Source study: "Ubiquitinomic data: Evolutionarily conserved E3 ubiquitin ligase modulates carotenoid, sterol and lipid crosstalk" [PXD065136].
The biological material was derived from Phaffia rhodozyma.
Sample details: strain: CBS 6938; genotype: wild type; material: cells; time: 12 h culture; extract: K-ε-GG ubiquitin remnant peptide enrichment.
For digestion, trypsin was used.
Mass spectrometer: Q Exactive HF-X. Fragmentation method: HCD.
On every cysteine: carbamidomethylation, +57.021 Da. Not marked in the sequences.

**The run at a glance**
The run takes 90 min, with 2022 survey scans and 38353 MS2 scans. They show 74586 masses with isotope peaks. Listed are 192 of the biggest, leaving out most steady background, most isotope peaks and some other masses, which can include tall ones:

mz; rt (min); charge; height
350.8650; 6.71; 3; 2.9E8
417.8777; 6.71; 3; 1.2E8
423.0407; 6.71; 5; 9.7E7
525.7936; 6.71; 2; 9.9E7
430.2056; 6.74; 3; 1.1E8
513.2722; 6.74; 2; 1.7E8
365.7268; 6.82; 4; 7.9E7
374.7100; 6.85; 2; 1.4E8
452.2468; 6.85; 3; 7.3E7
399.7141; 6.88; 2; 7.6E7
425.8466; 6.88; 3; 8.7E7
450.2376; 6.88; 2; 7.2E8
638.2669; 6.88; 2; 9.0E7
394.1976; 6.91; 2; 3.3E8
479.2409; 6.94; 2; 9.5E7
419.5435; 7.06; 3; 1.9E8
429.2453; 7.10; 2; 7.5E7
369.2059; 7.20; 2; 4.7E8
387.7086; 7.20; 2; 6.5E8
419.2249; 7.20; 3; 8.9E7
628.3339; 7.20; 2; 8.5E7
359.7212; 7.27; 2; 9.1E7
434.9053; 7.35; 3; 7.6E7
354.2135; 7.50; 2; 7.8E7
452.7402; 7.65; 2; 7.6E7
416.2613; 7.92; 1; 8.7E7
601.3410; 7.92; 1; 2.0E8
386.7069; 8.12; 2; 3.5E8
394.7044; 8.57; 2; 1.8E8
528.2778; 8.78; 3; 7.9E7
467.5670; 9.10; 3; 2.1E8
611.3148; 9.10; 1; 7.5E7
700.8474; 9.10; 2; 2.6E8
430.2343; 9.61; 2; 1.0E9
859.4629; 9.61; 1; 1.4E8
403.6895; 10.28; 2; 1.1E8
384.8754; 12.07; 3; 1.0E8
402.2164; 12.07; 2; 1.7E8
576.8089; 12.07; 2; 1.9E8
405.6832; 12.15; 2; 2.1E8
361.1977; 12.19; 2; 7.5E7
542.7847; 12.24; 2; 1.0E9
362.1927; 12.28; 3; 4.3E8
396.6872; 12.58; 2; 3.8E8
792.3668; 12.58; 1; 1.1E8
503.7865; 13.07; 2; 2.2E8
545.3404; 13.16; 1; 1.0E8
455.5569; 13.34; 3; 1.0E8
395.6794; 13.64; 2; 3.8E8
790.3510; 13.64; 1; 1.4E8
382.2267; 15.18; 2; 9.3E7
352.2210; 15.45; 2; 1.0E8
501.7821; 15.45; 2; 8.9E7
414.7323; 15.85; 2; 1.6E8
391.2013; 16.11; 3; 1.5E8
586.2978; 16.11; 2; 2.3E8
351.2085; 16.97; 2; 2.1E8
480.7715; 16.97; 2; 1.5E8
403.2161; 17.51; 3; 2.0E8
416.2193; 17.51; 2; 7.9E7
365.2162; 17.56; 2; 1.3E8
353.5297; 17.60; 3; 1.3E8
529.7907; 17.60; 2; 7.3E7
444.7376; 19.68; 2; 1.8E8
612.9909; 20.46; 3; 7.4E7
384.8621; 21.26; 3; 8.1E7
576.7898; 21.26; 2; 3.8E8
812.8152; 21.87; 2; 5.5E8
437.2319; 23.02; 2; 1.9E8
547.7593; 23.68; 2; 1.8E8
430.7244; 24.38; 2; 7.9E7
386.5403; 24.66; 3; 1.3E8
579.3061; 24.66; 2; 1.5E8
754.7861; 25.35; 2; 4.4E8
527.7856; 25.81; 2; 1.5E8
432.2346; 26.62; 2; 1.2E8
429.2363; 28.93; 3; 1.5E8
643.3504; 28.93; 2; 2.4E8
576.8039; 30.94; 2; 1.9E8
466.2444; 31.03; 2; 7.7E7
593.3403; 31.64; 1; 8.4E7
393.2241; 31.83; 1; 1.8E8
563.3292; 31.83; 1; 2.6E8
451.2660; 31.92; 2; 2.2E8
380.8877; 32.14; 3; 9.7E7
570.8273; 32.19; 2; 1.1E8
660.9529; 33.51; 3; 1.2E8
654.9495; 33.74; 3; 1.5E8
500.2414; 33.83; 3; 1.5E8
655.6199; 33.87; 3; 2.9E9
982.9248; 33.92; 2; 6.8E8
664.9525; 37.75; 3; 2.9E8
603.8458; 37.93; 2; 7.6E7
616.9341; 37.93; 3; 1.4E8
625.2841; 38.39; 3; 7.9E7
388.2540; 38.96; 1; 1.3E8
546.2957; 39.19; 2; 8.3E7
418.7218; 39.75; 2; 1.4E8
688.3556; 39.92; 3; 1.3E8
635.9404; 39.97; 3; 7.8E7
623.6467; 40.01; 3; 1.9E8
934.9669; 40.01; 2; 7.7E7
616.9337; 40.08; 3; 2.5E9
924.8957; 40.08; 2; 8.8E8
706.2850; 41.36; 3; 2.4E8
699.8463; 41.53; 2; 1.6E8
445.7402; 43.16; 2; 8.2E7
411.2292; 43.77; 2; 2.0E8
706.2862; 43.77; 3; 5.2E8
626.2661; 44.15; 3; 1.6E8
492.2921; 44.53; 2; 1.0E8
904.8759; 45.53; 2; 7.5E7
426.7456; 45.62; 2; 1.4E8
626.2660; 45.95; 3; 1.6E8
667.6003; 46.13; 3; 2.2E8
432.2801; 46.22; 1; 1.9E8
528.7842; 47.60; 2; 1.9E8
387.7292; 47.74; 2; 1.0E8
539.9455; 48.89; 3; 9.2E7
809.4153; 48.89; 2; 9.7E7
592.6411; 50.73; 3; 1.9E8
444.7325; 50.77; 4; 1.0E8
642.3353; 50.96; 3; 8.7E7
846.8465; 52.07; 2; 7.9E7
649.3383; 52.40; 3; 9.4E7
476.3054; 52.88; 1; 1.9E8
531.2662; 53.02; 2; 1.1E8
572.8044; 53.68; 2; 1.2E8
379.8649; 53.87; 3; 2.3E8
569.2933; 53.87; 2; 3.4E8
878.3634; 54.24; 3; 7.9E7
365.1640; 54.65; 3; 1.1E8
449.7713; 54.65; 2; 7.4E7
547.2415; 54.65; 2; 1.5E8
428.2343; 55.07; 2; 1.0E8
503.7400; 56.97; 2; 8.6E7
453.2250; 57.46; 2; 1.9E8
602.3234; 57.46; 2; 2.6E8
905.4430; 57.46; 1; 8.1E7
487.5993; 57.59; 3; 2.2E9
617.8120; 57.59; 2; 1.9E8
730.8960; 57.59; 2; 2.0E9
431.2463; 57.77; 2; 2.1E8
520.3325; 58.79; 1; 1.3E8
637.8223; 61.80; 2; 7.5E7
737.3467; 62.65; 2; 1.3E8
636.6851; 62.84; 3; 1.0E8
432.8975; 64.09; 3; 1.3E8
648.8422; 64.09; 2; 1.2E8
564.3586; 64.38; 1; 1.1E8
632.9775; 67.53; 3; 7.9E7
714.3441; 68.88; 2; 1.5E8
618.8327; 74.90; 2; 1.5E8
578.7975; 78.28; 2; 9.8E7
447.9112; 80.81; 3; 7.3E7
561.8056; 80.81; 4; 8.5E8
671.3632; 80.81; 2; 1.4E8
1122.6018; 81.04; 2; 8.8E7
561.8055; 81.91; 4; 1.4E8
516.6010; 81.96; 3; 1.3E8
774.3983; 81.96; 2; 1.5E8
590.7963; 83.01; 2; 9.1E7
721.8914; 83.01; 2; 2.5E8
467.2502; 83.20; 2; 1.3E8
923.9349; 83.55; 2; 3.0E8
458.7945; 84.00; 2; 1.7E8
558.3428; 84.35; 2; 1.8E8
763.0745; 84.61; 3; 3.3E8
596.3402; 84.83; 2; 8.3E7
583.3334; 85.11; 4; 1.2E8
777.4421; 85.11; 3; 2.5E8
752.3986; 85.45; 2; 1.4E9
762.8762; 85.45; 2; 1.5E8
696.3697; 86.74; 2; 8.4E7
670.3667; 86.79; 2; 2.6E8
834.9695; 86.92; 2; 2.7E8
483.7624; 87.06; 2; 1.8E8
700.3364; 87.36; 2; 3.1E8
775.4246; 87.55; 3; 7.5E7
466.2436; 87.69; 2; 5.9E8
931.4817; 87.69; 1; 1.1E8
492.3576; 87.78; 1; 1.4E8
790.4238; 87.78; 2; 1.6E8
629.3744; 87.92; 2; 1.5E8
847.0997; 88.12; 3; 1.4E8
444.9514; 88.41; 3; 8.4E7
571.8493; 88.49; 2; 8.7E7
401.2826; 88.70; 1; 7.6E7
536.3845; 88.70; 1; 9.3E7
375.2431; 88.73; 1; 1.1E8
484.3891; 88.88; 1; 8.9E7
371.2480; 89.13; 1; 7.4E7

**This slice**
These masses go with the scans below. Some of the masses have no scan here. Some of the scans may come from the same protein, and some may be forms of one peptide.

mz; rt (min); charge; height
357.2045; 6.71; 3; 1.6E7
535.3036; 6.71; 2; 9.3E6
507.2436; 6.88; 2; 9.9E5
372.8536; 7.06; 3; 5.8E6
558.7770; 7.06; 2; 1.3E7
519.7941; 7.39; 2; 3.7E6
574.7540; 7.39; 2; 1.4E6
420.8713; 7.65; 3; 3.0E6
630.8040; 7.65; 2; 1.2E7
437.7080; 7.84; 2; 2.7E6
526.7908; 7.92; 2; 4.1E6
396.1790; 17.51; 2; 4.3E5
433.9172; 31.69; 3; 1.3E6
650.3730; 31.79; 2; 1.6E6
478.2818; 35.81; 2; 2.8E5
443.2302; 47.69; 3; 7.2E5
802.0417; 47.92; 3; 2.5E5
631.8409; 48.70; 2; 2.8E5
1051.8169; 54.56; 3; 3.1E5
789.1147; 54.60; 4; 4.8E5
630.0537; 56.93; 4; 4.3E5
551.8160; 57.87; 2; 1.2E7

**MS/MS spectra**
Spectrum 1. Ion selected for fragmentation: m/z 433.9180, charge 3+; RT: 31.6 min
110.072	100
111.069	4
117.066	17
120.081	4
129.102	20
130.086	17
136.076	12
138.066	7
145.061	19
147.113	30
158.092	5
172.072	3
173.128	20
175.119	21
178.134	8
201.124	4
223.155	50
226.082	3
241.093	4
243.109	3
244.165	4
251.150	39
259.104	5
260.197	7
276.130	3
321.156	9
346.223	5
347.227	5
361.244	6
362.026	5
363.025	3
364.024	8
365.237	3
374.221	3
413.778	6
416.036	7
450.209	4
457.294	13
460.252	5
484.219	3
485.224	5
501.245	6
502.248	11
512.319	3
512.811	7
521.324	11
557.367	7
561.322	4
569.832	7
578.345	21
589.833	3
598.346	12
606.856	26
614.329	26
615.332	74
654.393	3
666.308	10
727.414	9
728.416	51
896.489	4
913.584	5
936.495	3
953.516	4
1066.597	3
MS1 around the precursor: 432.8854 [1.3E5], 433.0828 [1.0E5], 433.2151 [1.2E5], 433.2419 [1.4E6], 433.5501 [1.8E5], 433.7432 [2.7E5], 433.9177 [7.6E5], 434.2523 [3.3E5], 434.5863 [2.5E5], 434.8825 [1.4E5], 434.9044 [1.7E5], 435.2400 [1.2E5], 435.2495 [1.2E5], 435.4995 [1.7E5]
Peptide: SGNQSLRPVTIK
Match confidence: 99%
Source protein: Single-stranded DNA-binding replication protein A (RPA), medium (30 kD) subunit (A0A0F7SN40, Phaffia rhodozyma)
Annotation: {"y1": 147.113, "y2": 260.197, "y3": 361.244, "y5": 557.367, "y7^2": 413.778, "y8": 913.584, "y8^2": 457.294, "y9^2": 521.324, "y10^2": 578.345, "y11^2": 606.856, "b2": 145.061, "b3": 259.104, "y1-18": 129.102, "y1-17": 130.086, "y9-18^2": 512.319, "y9-17^2": 512.811, "y10-17^2": 569.832, "y11-17^2": 598.346, "b3-18": 241.093, "a2": 117.066}

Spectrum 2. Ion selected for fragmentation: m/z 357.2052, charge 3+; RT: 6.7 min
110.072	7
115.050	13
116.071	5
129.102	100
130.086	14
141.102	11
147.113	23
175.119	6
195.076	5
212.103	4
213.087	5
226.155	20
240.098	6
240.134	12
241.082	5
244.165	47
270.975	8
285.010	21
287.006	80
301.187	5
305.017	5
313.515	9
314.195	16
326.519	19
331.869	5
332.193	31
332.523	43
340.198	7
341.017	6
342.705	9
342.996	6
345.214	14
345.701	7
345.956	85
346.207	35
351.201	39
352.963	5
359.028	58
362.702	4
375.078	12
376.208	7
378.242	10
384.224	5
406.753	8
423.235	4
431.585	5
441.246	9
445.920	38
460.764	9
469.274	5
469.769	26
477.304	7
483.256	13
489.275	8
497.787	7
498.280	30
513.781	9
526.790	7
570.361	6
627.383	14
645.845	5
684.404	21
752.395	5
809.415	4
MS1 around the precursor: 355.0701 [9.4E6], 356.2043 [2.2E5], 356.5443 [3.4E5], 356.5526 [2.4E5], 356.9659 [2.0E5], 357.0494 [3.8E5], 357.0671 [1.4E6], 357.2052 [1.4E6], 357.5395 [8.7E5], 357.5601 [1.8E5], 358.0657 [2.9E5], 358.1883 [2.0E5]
Peptide: QEKPK(gg)TPK
Match confidence: 98%
Source protein: 40S ribosomal protein S30 (A0A0F7SP60, Phaffia rhodozyma)
Annotation: {"y1": 147.113, "y2": 244.165, "y3": 345.214, "y5": 684.404, "y5^2": 342.705, "y6^2": 406.753, "b4": 483.256, "y1-18": 129.102, "y1-17": 130.086, "y2-18": 226.155, "b2-18": 240.098, "b2-17": 241.082, "b6-17": 809.415, "prec-18^3": 351.201}

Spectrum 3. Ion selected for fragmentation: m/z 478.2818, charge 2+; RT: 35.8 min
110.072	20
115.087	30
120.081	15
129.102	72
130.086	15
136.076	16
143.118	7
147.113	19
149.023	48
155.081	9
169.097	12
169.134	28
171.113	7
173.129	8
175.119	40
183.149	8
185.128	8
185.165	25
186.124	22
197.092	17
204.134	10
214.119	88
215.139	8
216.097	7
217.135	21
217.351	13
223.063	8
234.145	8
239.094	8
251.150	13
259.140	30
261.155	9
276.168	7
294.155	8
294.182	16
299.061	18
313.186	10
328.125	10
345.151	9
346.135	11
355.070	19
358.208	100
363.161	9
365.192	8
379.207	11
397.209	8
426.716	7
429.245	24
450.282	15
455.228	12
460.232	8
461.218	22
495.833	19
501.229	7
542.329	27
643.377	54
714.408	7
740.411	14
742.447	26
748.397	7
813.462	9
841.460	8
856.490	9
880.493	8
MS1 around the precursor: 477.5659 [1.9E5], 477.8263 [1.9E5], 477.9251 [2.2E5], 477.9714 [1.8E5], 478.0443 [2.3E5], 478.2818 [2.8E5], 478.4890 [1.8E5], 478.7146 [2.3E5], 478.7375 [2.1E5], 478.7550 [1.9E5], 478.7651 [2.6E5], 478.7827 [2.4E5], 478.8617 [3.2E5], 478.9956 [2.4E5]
Peptide: VNVTLAPGGK
Match confidence: 99%
Source protein: 40S ribosomal protein S30 (A0A0F7SP60, Phaffia rhodozyma)
Annotation: {"y1": 147.113, "y2": 204.134, "y3": 261.155, "y4": 358.208, "y5": 429.245, "y6": 542.329, "y7": 643.377, "y8": 742.447, "y9": 856.490, "b2": 214.119, "b3": 313.186, "y1-18": 129.102, "y1-17": 130.086, "b2-17": 197.092, "b4-17": 397.209, "a2": 186.124}

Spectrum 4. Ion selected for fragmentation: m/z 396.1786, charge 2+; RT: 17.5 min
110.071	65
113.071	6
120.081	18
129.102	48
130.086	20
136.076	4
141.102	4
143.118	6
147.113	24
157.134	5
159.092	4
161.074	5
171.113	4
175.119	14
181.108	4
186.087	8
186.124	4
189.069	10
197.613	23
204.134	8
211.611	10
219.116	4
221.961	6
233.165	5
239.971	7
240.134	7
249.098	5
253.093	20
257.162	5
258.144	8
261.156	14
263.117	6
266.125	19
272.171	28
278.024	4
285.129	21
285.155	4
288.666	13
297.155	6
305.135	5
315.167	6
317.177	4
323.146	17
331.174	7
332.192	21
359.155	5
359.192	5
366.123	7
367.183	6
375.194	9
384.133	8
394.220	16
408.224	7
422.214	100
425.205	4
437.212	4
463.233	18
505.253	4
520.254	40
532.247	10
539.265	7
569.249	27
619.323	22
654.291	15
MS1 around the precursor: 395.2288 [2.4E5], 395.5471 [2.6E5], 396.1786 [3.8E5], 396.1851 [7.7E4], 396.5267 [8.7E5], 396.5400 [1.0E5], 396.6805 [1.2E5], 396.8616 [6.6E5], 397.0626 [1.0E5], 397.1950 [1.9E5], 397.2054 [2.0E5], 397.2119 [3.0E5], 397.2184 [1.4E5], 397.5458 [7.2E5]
Peptide: HDMFGGK
Match confidence: 99%
Source protein: RRM motif-containing protein (A0A0F7SRT3, Phaffia rhodozyma)
Annotation: {"y1": 147.113, "y2": 204.134, "y3": 261.156, "y4": 408.224, "y5": 539.265, "y6": 654.291, "b2": 253.093, "b3": 384.133, "y1-18": 129.102, "y1-17": 130.086, "y2-18": 186.124, "b3-18": 366.123, "imm. H": 110.071, "imm. F": 120.081}

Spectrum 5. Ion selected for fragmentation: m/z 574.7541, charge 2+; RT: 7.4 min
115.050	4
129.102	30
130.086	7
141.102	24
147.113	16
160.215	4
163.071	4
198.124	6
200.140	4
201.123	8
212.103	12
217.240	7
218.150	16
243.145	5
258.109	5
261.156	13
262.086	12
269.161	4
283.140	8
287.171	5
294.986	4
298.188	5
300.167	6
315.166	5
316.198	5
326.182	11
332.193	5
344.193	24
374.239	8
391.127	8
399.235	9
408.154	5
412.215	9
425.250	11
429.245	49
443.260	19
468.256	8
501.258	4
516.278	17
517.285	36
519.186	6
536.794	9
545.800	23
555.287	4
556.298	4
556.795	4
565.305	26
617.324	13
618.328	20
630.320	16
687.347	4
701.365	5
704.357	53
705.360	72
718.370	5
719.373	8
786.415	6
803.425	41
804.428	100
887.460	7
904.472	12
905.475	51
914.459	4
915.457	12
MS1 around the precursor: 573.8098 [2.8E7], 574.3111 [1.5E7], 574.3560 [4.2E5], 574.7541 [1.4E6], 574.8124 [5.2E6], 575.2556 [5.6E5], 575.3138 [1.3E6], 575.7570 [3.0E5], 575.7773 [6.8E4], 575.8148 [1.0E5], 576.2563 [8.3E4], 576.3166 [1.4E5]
Peptide: M(ox)NEQPAGK(gg)SG
Match confidence: 90%
Source protein: 40S ribosomal protein S30 (A0A0F7SP60, Phaffia rhodozyma)
Annotation: {"y2": 163.071, "y6": 630.320, "b2": 262.086, "b3": 391.127, "b4": 519.186}

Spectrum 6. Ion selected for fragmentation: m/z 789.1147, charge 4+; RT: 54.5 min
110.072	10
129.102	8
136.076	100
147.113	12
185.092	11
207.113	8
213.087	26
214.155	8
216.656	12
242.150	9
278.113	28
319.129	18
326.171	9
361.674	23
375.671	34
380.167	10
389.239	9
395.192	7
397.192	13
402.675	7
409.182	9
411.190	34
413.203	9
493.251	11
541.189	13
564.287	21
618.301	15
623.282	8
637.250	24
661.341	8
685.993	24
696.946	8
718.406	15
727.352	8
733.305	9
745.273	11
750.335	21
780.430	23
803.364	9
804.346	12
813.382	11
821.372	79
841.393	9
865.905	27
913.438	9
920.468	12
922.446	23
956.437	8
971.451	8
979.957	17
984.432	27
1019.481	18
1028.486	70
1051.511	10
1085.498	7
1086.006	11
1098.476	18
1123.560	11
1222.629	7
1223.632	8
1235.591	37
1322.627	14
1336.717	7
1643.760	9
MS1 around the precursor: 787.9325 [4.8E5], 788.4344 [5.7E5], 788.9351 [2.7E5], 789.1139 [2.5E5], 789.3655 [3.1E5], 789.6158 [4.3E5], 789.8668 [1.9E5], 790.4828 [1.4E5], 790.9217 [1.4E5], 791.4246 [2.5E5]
Peptide: CPHNQLAYNPDLSPSHSPSMSDSK(gg)LEK
Match confidence: 99%
Source protein: Permease of the major facilitator superfamily (A0A0F7SZ40, Phaffia rhodozyma)
Annotation: {"y1": 147.113, "y3": 389.239, "y5": 718.406, "y7": 920.468, "y8": 1051.511, "y10": 1235.591, "y10^2": 618.301, "y11": 1322.627, "y14": 1643.760, "y15^2": 865.905, "y16^2": 922.446, "y17^2": 979.957, "y18^2": 1028.486, "y18^3": 685.993, "y19^2": 1085.498, "b5": 637.250, "b5^2": 319.129, "b6": 750.335, "b6^2": 375.671, "b7": 821.372, "b7^2": 411.190, "b8": 984.432, "b9": 1098.476, "y1-18": 129.102, "y14-18^2": 813.382, "y16-18^2": 913.438, "y17-17^2": 971.451, "y18-18^2": 1019.481, "b6-17": 733.305, "b7-18": 803.364, "b7-17": 804.346, "b7-17^2": 402.675, "a8": 956.437, "int SP": 185.092, "int PD": 213.087, "int QL-28": 214.155, "int QL": 242.150, "int YN": 278.113, "int PDL": 326.171, "int HNQ": 380.167, "int SPSH": 409.182, "int PDLS": 413.203, "int HNQL": 493.251, "int PHNQLA": 661.341, "imm. H": 110.072, "imm. Y": 136.076, "y19^2 13C": 1086.006}

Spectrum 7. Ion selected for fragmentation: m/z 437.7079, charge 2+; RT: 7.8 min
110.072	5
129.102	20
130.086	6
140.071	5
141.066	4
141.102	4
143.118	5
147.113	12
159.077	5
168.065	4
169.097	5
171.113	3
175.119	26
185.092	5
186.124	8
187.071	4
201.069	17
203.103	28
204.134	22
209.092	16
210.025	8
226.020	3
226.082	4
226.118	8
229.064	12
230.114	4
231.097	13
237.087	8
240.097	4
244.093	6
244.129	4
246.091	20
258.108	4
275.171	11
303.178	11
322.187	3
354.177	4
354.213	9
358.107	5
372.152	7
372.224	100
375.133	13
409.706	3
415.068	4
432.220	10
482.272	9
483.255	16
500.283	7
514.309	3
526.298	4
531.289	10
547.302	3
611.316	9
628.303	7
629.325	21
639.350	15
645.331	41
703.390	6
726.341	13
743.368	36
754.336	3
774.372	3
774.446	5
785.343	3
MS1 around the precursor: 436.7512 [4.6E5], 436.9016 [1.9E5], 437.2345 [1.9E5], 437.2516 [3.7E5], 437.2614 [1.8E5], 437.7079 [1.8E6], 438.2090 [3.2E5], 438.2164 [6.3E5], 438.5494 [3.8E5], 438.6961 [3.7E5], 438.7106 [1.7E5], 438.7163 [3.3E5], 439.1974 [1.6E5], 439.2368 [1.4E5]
Peptide: MNEQPAGK
Match confidence: 99%
Source protein: 40S ribosomal protein S30 (A0A0F7SP60, Phaffia rhodozyma)
Annotation: {"y1": 147.113, "y2": 204.134, "y3": 275.171, "y4": 372.224, "y5": 500.283, "y6": 629.325, "y7": 743.368, "b2": 246.091, "b3": 375.133, "y1-18": 129.102, "y1-17": 130.086, "y2-18": 186.124, "y4-18": 354.213, "y5-17": 483.255, "y6-18": 611.316, "y7-17": 726.341, "b2-17": 229.064, "b3-17": 358.107, "int PA-28": 141.102, "int PA": 169.097, "int NE-18": 226.082, "int QP": 226.118, "int EQ-28": 230.114, "int EQ-18": 240.097, "int NE": 244.093, "int EQ": 258.108, "int QPAG": 354.177, "int NEQ": 372.152}

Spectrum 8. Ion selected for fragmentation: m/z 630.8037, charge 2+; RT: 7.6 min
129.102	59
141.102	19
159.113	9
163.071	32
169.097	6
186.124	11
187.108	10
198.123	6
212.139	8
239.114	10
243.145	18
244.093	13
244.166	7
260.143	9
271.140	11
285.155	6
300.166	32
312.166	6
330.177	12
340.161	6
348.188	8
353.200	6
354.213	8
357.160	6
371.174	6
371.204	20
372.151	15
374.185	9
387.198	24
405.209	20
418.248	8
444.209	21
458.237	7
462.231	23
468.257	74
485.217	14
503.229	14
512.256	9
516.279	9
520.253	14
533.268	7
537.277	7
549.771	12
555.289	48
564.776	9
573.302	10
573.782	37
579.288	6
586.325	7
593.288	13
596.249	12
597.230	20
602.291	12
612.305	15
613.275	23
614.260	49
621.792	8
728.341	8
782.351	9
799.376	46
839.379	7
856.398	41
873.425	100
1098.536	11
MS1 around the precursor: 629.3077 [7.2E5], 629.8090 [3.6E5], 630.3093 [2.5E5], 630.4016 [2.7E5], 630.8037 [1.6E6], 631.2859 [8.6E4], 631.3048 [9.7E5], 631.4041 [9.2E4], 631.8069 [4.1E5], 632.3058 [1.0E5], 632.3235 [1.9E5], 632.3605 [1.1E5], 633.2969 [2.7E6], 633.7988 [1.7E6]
Relative to scan 5, the neutral mass is about 112.10 Da heavier. The peaks in common include scan 5's y2. Shifted by that mass: scan 5's b2 to 374.185 (b3 here), b3 to 503.229 (b4 here).
Peptide: KMNEQPAGK(gg)SG
Match confidence: 99%
Source protein: 40S ribosomal protein S30 (A0A0F7SP60, Phaffia rhodozyma)
Annotation: {"y2": 163.071, "y3": 405.209, "y4": 462.231, "y5": 533.268, "b2": 260.143, "b3": 374.185, "b4": 503.229, "b6": 728.341, "b7": 799.376, "b8": 856.398, "b9": 1098.536, "b9^2": 549.771, "b10^2": 593.288, "y3-18": 387.198, "y6-18": 612.305, "b3-17": 357.160, "b4-18": 485.217, "b5-18": 613.275, "b5-17": 614.260, "b7-17": 782.351, "b8-17": 839.379, "prec-18^2": 621.792, "int AGK(gg)": 371.204, "int NEQ": 372.151, "int AGK(gg)S": 458.237, "int PAGK(gg)": 468.257, "int PAGK(gg)S": 555.289}

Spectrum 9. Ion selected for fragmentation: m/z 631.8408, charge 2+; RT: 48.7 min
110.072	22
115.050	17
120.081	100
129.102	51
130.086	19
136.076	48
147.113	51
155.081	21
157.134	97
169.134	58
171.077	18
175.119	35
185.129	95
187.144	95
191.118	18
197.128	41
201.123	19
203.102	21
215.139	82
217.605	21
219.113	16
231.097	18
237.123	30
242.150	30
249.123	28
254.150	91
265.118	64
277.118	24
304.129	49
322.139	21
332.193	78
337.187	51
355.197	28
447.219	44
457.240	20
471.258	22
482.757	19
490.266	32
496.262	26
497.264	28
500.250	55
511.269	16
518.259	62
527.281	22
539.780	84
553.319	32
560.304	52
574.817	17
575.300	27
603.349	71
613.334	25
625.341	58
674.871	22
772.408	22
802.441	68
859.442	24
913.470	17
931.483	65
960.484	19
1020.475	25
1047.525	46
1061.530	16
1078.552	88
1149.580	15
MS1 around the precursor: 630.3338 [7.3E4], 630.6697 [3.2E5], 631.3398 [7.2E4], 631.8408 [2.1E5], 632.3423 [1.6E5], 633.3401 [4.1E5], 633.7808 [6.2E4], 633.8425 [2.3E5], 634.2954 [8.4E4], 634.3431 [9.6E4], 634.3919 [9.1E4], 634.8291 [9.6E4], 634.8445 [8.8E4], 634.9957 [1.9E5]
Peptide: LAFEK(gg)LDGQK
Match confidence: 99%
Source protein: RRM motif-containing protein (A0A0F7SRT3, Phaffia rhodozyma)
Annotation: {"y1": 147.113, "y4": 447.219, "y5": 560.304, "y6": 802.441, "y8": 1078.552, "y8^2": 539.780, "y9": 1149.580, "y9^2": 575.300, "b2": 185.129, "b3": 332.193, "b7": 931.483, "y1-18": 129.102, "y1-17": 130.086, "y8-17": 1061.530, "b7-18": 913.470, "b7-18^2": 457.240, "a2": 157.134, "int K(gg)LD": 471.258, "imm. F": 120.081}

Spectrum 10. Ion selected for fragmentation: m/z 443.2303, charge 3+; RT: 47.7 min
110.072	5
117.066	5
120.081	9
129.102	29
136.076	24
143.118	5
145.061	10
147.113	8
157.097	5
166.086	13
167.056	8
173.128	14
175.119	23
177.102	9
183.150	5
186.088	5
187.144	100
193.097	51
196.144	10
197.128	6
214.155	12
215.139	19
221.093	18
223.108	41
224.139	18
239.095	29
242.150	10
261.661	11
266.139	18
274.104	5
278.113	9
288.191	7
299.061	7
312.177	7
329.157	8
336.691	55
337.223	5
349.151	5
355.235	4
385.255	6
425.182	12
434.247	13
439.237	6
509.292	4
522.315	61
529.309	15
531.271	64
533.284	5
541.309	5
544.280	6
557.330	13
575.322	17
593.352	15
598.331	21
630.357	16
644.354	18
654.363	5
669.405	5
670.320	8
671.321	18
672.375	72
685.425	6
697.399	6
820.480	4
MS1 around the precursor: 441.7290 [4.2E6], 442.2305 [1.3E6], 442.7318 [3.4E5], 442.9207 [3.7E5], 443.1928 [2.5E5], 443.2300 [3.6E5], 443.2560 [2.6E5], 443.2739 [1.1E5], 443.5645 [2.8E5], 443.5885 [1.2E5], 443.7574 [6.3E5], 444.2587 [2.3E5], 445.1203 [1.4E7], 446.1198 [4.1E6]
Peptide: SGEYANLAPIHR
Match confidence: 99%
Source protein: Single-stranded DNA-binding replication protein A (RPA), medium (30 kD) subunit (A0A0F7SN40, Phaffia rhodozyma)
Annotation: {"y1": 175.119, "y2": 312.177, "y4": 522.315, "y4^2": 261.661, "y5": 593.352, "y7": 820.480, "b2": 145.061, "b3": 274.104, "a2": 117.066, "imm. H": 110.072, "imm. Y": 136.076}

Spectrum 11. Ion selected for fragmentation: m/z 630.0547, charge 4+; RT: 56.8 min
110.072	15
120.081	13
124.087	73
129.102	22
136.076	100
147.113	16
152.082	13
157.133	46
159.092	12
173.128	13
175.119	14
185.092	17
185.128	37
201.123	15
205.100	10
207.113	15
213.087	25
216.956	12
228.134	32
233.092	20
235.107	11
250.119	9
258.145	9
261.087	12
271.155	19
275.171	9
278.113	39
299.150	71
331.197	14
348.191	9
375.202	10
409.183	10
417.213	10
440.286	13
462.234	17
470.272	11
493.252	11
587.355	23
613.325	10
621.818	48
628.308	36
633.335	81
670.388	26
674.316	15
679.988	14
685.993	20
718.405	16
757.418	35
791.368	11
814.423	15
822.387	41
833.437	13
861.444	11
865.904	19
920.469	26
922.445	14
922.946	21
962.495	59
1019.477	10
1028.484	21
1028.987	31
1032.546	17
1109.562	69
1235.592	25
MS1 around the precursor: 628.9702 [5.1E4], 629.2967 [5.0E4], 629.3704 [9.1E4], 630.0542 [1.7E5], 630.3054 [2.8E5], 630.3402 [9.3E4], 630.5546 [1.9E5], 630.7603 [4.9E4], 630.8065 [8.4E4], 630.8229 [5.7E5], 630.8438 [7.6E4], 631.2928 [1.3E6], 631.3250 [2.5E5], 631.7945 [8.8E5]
Against scan 6, this peptide measures about 636.24 Da lighter. The peaks in common include scan 6's y1, y5, y7, y10, y15^2, y16^2, y18^2 and y18^3. Shifted by that mass: scan 6's b7 to 185.128 (b2 here), b8 to 348.191 (b3 here), b9 to 462.234 (b4 here).
Peptide: LAYNPDLSPSHSPSMSDSK(gg)LEK
Match confidence: 99%
Source protein: Permease of the major facilitator superfamily (A0A0F7SZ40, Phaffia rhodozyma)
Annotation: {"y1": 147.113, "y5": 718.405, "y6": 833.437, "y7": 920.469, "y10": 1235.592, "y14^2": 822.387, "y15^2": 865.904, "y16^2": 922.445, "y18^2": 1028.484, "y18^3": 685.993, "b2": 185.128, "b3": 348.191, "b4": 462.234, "b6": 674.316, "y1-18": 129.102, "y2-18": 258.145, "y18-18^2": 1019.477, "a2": 157.133, "int SPSH": 409.183, "imm. H": 110.072, "imm. Y": 136.076, "y16^2 13C": 922.946, "y18^2 13C": 1028.987}

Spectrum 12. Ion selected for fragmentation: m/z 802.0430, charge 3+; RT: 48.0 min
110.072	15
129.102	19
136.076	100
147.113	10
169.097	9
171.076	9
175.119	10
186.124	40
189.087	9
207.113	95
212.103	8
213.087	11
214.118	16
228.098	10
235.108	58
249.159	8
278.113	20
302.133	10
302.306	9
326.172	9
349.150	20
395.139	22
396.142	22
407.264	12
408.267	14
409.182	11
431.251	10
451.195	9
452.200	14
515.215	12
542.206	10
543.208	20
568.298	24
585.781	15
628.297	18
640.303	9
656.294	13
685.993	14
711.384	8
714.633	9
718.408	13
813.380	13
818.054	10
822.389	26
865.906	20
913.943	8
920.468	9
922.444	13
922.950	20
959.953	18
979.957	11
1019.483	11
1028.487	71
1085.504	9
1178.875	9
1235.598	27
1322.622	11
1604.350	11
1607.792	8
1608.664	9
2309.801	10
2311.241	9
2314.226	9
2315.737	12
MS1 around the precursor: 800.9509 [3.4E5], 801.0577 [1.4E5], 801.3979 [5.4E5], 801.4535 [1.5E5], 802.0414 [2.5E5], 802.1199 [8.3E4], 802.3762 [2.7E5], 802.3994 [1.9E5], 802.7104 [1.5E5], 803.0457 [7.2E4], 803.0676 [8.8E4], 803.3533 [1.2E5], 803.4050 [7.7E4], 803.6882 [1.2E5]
Compared with scan 11, this peptide measures about 113.08 Da lighter. Shared peaks include scan 11's y5, y7, y10, y14^2, y15^2, y16^2, y18^2 and y18^3. Shifted by that mass: scan 11's b3 to 235.108 (b2 here), b4 to 349.150 (b3 here).
Peptide: AYNPDLSPSHSPSMSDSK(gg)LEK
Match confidence: 99%
Source protein: Permease of the major facilitator superfamily (A0A0F7SZ40, Phaffia rhodozyma)
Annotation: {"y1": 147.113, "y5": 718.408, "y7": 920.468, "y10": 1235.598, "y11": 1322.622, "y14^2": 822.389, "y15^2": 865.906, "y16^2": 922.444, "y17^2": 979.957, "y18^2": 1028.487, "y18^3": 685.993, "y19^2": 1085.504, "b2": 235.108, "b3": 349.150, "y1-18": 129.102, "y14-18^2": 813.380, "y18-18^2": 1019.483, "a2": 207.113, "int NP": 212.103, "int PD": 213.087, "int YN": 278.113, "int PDL": 326.172, "int SPSH": 409.182, "imm. H": 110.072, "imm. Y": 136.076, "y16^2 13C": 922.950}

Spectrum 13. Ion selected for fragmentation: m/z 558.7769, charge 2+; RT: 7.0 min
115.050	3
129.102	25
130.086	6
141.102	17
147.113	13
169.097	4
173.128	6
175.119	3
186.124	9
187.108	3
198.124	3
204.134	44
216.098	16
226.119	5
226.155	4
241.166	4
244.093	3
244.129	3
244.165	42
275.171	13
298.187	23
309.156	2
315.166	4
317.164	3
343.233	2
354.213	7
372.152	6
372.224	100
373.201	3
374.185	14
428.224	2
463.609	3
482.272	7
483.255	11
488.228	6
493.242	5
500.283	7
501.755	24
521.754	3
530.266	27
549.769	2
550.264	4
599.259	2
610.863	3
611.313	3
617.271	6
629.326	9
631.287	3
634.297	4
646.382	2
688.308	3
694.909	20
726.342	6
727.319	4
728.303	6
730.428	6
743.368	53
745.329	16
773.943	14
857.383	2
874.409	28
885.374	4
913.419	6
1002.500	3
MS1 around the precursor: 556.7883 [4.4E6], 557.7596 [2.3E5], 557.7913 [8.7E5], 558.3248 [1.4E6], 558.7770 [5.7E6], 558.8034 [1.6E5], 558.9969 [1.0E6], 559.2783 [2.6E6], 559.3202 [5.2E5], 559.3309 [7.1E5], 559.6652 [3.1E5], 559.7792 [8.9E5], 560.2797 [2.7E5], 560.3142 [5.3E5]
Compared with scan 7, this peptide measures about 242.14 Da heavier. The peaks in common include that scan's y1, y2, y3, y4, y5, y6 and y7. Moved by the same mass: that scan's b2 to 488.228 (b3 here), b3 to 617.271 (b4 here).
Peptide: K(gg)MNEQPAGK
Match confidence: 99%
Source protein: 40S ribosomal protein S30 (A0A0F7SP60, Phaffia rhodozyma)
Annotation: {"y1": 147.113, "y2": 204.134, "y3": 275.171, "y4": 372.224, "y5": 500.283, "y6": 629.326, "y6^2": 315.166, "y7": 743.368, "y8": 874.409, "b2": 374.185, "b3": 488.228, "b4": 617.271, "b5": 745.329, "b7": 913.419, "y1-18": 129.102, "y1-17": 130.086, "y2-18": 186.124, "y2-17": 187.108, "y4-18": 354.213, "y5-17": 483.255, "y6-18": 611.313, "y7-17": 726.342, "y8-17": 857.383, "b4-18": 599.259, "b5-18": 727.319, "b5-17": 728.303, "prec-18^2": 549.769, "prec-17^2": 550.264, "int PA-28": 141.102, "int PA": 169.097, "int QP-28": 198.124, "int NE-28": 216.098, "int QP": 226.119, "int NE": 244.093, "int NEQ": 372.152}

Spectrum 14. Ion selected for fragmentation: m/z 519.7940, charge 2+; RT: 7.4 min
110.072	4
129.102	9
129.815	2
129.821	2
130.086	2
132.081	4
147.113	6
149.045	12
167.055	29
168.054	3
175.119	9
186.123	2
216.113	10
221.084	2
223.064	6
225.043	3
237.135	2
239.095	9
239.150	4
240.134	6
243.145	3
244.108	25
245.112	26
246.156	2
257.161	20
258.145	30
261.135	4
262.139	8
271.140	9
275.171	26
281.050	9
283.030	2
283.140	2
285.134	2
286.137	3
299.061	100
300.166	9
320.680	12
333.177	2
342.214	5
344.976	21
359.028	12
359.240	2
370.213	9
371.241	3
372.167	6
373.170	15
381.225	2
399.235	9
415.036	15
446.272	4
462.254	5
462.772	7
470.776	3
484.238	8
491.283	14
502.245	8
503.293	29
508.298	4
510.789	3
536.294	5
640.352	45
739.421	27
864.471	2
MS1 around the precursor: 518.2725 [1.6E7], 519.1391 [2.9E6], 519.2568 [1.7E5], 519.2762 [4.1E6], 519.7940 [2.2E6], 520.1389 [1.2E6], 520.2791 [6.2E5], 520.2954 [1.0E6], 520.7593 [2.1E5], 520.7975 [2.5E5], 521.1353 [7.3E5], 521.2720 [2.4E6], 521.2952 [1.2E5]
Peptide: GK(gg)VHGSLAR
Match confidence: 99%
Source protein: 40S ribosomal protein S30 (A0A0F7SP60, Phaffia rhodozyma)
Annotation: {"y1": 175.119, "y2": 246.156, "y3": 359.240, "y4": 446.272, "y5": 503.293, "y6": 640.352, "y6^2": 320.680, "y7": 739.421, "y7^2": 370.213, "y8^2": 491.283, "b2": 300.166, "b3": 399.235, "b4": 536.294, "b8": 864.471, "y3-17": 342.214, "y5-18^2": 243.145, "b2-17": 283.140, "b3-18": 381.225, "a3": 371.241, "a4": 508.298, "prec-18^2": 510.789, "int GSL-18": 240.134, "int GSL": 258.145, "imm. H": 110.072}

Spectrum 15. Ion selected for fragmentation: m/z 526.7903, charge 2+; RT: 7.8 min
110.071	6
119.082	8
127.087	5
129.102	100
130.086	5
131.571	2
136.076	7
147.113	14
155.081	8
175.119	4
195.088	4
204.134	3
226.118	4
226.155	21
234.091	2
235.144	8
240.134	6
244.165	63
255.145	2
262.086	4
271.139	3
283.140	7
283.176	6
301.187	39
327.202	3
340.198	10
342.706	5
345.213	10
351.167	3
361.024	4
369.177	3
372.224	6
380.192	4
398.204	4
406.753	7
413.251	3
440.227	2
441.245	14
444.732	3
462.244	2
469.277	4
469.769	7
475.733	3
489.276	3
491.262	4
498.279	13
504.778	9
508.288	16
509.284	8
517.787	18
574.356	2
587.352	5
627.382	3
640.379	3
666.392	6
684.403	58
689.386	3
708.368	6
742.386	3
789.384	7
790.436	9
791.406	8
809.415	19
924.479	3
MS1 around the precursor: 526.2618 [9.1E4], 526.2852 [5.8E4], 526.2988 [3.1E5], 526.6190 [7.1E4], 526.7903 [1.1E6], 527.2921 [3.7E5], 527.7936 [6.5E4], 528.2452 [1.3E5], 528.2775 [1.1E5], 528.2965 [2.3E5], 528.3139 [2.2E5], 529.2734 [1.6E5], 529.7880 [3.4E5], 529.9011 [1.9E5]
Relative to scan 2, this peptide measures about 17.03 Da lighter. Shared peaks include that scan's y1, y2, y3, y5, y5^2 and y6^2.
Peptide: (pyro)-QEKPK(gg)TPK
Match confidence: 99%
Source protein: 40S ribosomal protein S30 (A0A0F7SP60, Phaffia rhodozyma)
Annotation: {"y1": 147.113, "y2": 244.165, "y3": 345.213, "y4": 587.352, "y5": 684.403, "y5^2": 342.706, "y6^2": 406.753, "b3": 369.177, "b5": 708.368, "b6": 809.415, "y1-18": 129.102, "y1-17": 130.086, "y2-18": 226.155, "y3-18": 327.202, "y5-18": 666.392, "b3-18": 351.167, "b6-18": 791.406, "b7-18^2": 444.732, "prec-18^2": 517.787, "int PK(gg)T": 441.245}

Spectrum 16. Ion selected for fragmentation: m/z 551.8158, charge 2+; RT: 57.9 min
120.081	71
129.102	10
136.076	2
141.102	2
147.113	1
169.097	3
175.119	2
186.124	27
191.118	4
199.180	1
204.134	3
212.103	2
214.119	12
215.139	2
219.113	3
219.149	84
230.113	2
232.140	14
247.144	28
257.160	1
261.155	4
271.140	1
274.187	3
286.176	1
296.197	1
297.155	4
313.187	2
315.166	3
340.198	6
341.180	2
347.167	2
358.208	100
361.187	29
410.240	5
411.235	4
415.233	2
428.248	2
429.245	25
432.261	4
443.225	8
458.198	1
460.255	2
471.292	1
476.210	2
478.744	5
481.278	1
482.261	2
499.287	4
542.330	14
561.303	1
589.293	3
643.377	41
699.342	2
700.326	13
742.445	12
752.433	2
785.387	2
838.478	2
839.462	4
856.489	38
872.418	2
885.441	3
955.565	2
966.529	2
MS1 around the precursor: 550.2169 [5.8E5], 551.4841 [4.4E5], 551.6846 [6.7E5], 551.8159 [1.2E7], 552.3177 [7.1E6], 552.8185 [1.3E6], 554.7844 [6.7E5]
Compared with scan 3, the neutral mass is about 147.07 Da heavier. Recurring here: that scan's y2, y3, y4, y5, y6, y7, y8 and y9. Moved by the same mass: scan 3's b2 to 361.187 (b3 here), b3 to 460.255 (b4 here).
Peptide: FVNVTLAPGGK
Match confidence: 99%
Source protein: 40S ribosomal protein S30 (A0A0F7SP60, Phaffia rhodozyma)
Annotation: {"y1": 147.113, "y2": 204.134, "y3": 261.155, "y4": 358.208, "y5": 429.245, "y6": 542.330, "y7": 643.377, "y8": 742.445, "y9": 856.489, "y10": 955.565, "b2": 247.144, "b3": 361.187, "b4": 460.255, "b5": 561.303, "y1-18": 129.102, "y2-18": 186.124, "y4-18": 340.198, "y4-17": 341.180, "y7-18^2": 313.187, "y9-18": 838.478, "y9-17": 839.462, "b4-17": 443.225, "a2": 219.149, "a4": 432.261, "int AP-28": 141.102, "int AP": 169.097, "int PGG": 212.103, "int VN": 214.119, "int TL": 215.139, "int TLA": 286.176, "int NVT-18": 297.155, "int NVT": 315.166, "int NVTL": 428.248, "imm. F": 120.081}

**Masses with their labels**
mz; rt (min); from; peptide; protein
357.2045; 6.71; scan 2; QEKPK(gg)TPK; 40S ribosomal protein S30 (A0A0F7SP60)
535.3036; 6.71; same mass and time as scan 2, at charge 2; QEKPK(gg)TPK; 40S ribosomal protein S30 (A0A0F7SP60)
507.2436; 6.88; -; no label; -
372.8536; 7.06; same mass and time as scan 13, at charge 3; K(gg)MNEQPAGK; 40S ribosomal protein S30 (A0A0F7SP60)
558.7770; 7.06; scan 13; K(gg)MNEQPAGK; 40S ribosomal protein S30 (A0A0F7SP60)
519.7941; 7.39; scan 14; GK(gg)VHGSLAR; 40S ribosomal protein S30 (A0A0F7SP60)
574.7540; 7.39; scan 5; M(ox)NEQPAGK(gg)SG; 40S ribosomal protein S30 (A0A0F7SP60)
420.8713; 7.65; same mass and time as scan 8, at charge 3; KMNEQPAGK(gg)SG; 40S ribosomal protein S30 (A0A0F7SP60)
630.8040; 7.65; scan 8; KMNEQPAGK(gg)SG; 40S ribosomal protein S30 (A0A0F7SP60)
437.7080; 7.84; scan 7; MNEQPAGK; 40S ribosomal protein S30 (A0A0F7SP60)
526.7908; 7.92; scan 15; (pyro)-QEKPK(gg)TPK; 40S ribosomal protein S30 (A0A0F7SP60)
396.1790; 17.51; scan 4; HDMFGGK; RRM motif-containing protein (A0A0F7SRT3)
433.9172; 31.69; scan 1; SGNQSLRPVTIK; Single-stranded DNA-binding replication protein A (RPA), medium (30 kD) subunit (A0A0F7SN40)
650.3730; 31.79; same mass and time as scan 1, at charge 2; SGNQSLRPVTIK; Single-stranded DNA-binding replication protein A (RPA), medium (30 kD) subunit (A0A0F7SN40)
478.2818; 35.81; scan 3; VNVTLAPGGK; 40S ribosomal protein S30 (A0A0F7SP60)
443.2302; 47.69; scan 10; SGEYANLAPIHR; Single-stranded DNA-binding replication protein A (RPA), medium (30 kD) subunit (A0A0F7SN40)
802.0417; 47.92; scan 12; AYNPDLSPSHSPSMSDSK(gg)LEK; Permease of the major facilitator superfamily (A0A0F7SZ40)
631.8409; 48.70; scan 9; LAFEK(gg)LDGQK; RRM motif-containing protein (A0A0F7SRT3)
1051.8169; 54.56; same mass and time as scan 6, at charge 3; CPHNQLAYNPDLSPSHSPSMSDSK(gg)LEK; Permease of the major facilitator superfamily (A0A0F7SZ40)
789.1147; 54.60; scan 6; CPHNQLAYNPDLSPSHSPSMSDSK(gg)LEK; Permease of the major facilitator superfamily (A0A0F7SZ40)
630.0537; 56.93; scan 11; LAYNPDLSPSHSPSMSDSK(gg)LEK; Permease of the major facilitator superfamily (A0A0F7SZ40)
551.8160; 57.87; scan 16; FVNVTLAPGGK; 40S ribosomal protein S30 (A0A0F7SP60)

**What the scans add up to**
- Scans 1 and 10: 2 peptides of Single-stranded DNA-binding replication protein A (RPA), medium (30 kD) subunit (A0A0F7SN40, Phaffia rhodozyma). These scans cover residues 30-41 and 198-209 of its 267 residues.
- Scans 2, 3, 5, 7, 8, 13, 14, 15 and 16: 8 peptides of 40S ribosomal protein S30 (A0A0F7SP60, Phaffia rhodozyma). These scans cover residues 2-10, 24-31, 44-54 and 56-66 of its 66 residues.
- Scans 4 and 9: 2 peptides of RRM motif-containing protein (A0A0F7SRT3, Phaffia rhodozyma). These scans cover residues 66-72 and 146-155 of its 296 residues.
- Scans 6, 11 and 12: 3 peptides of Permease of the major facilitator superfamily (A0A0F7SZ40, Phaffia rhodozyma). These scans cover residues 2-28 of its 573 residues.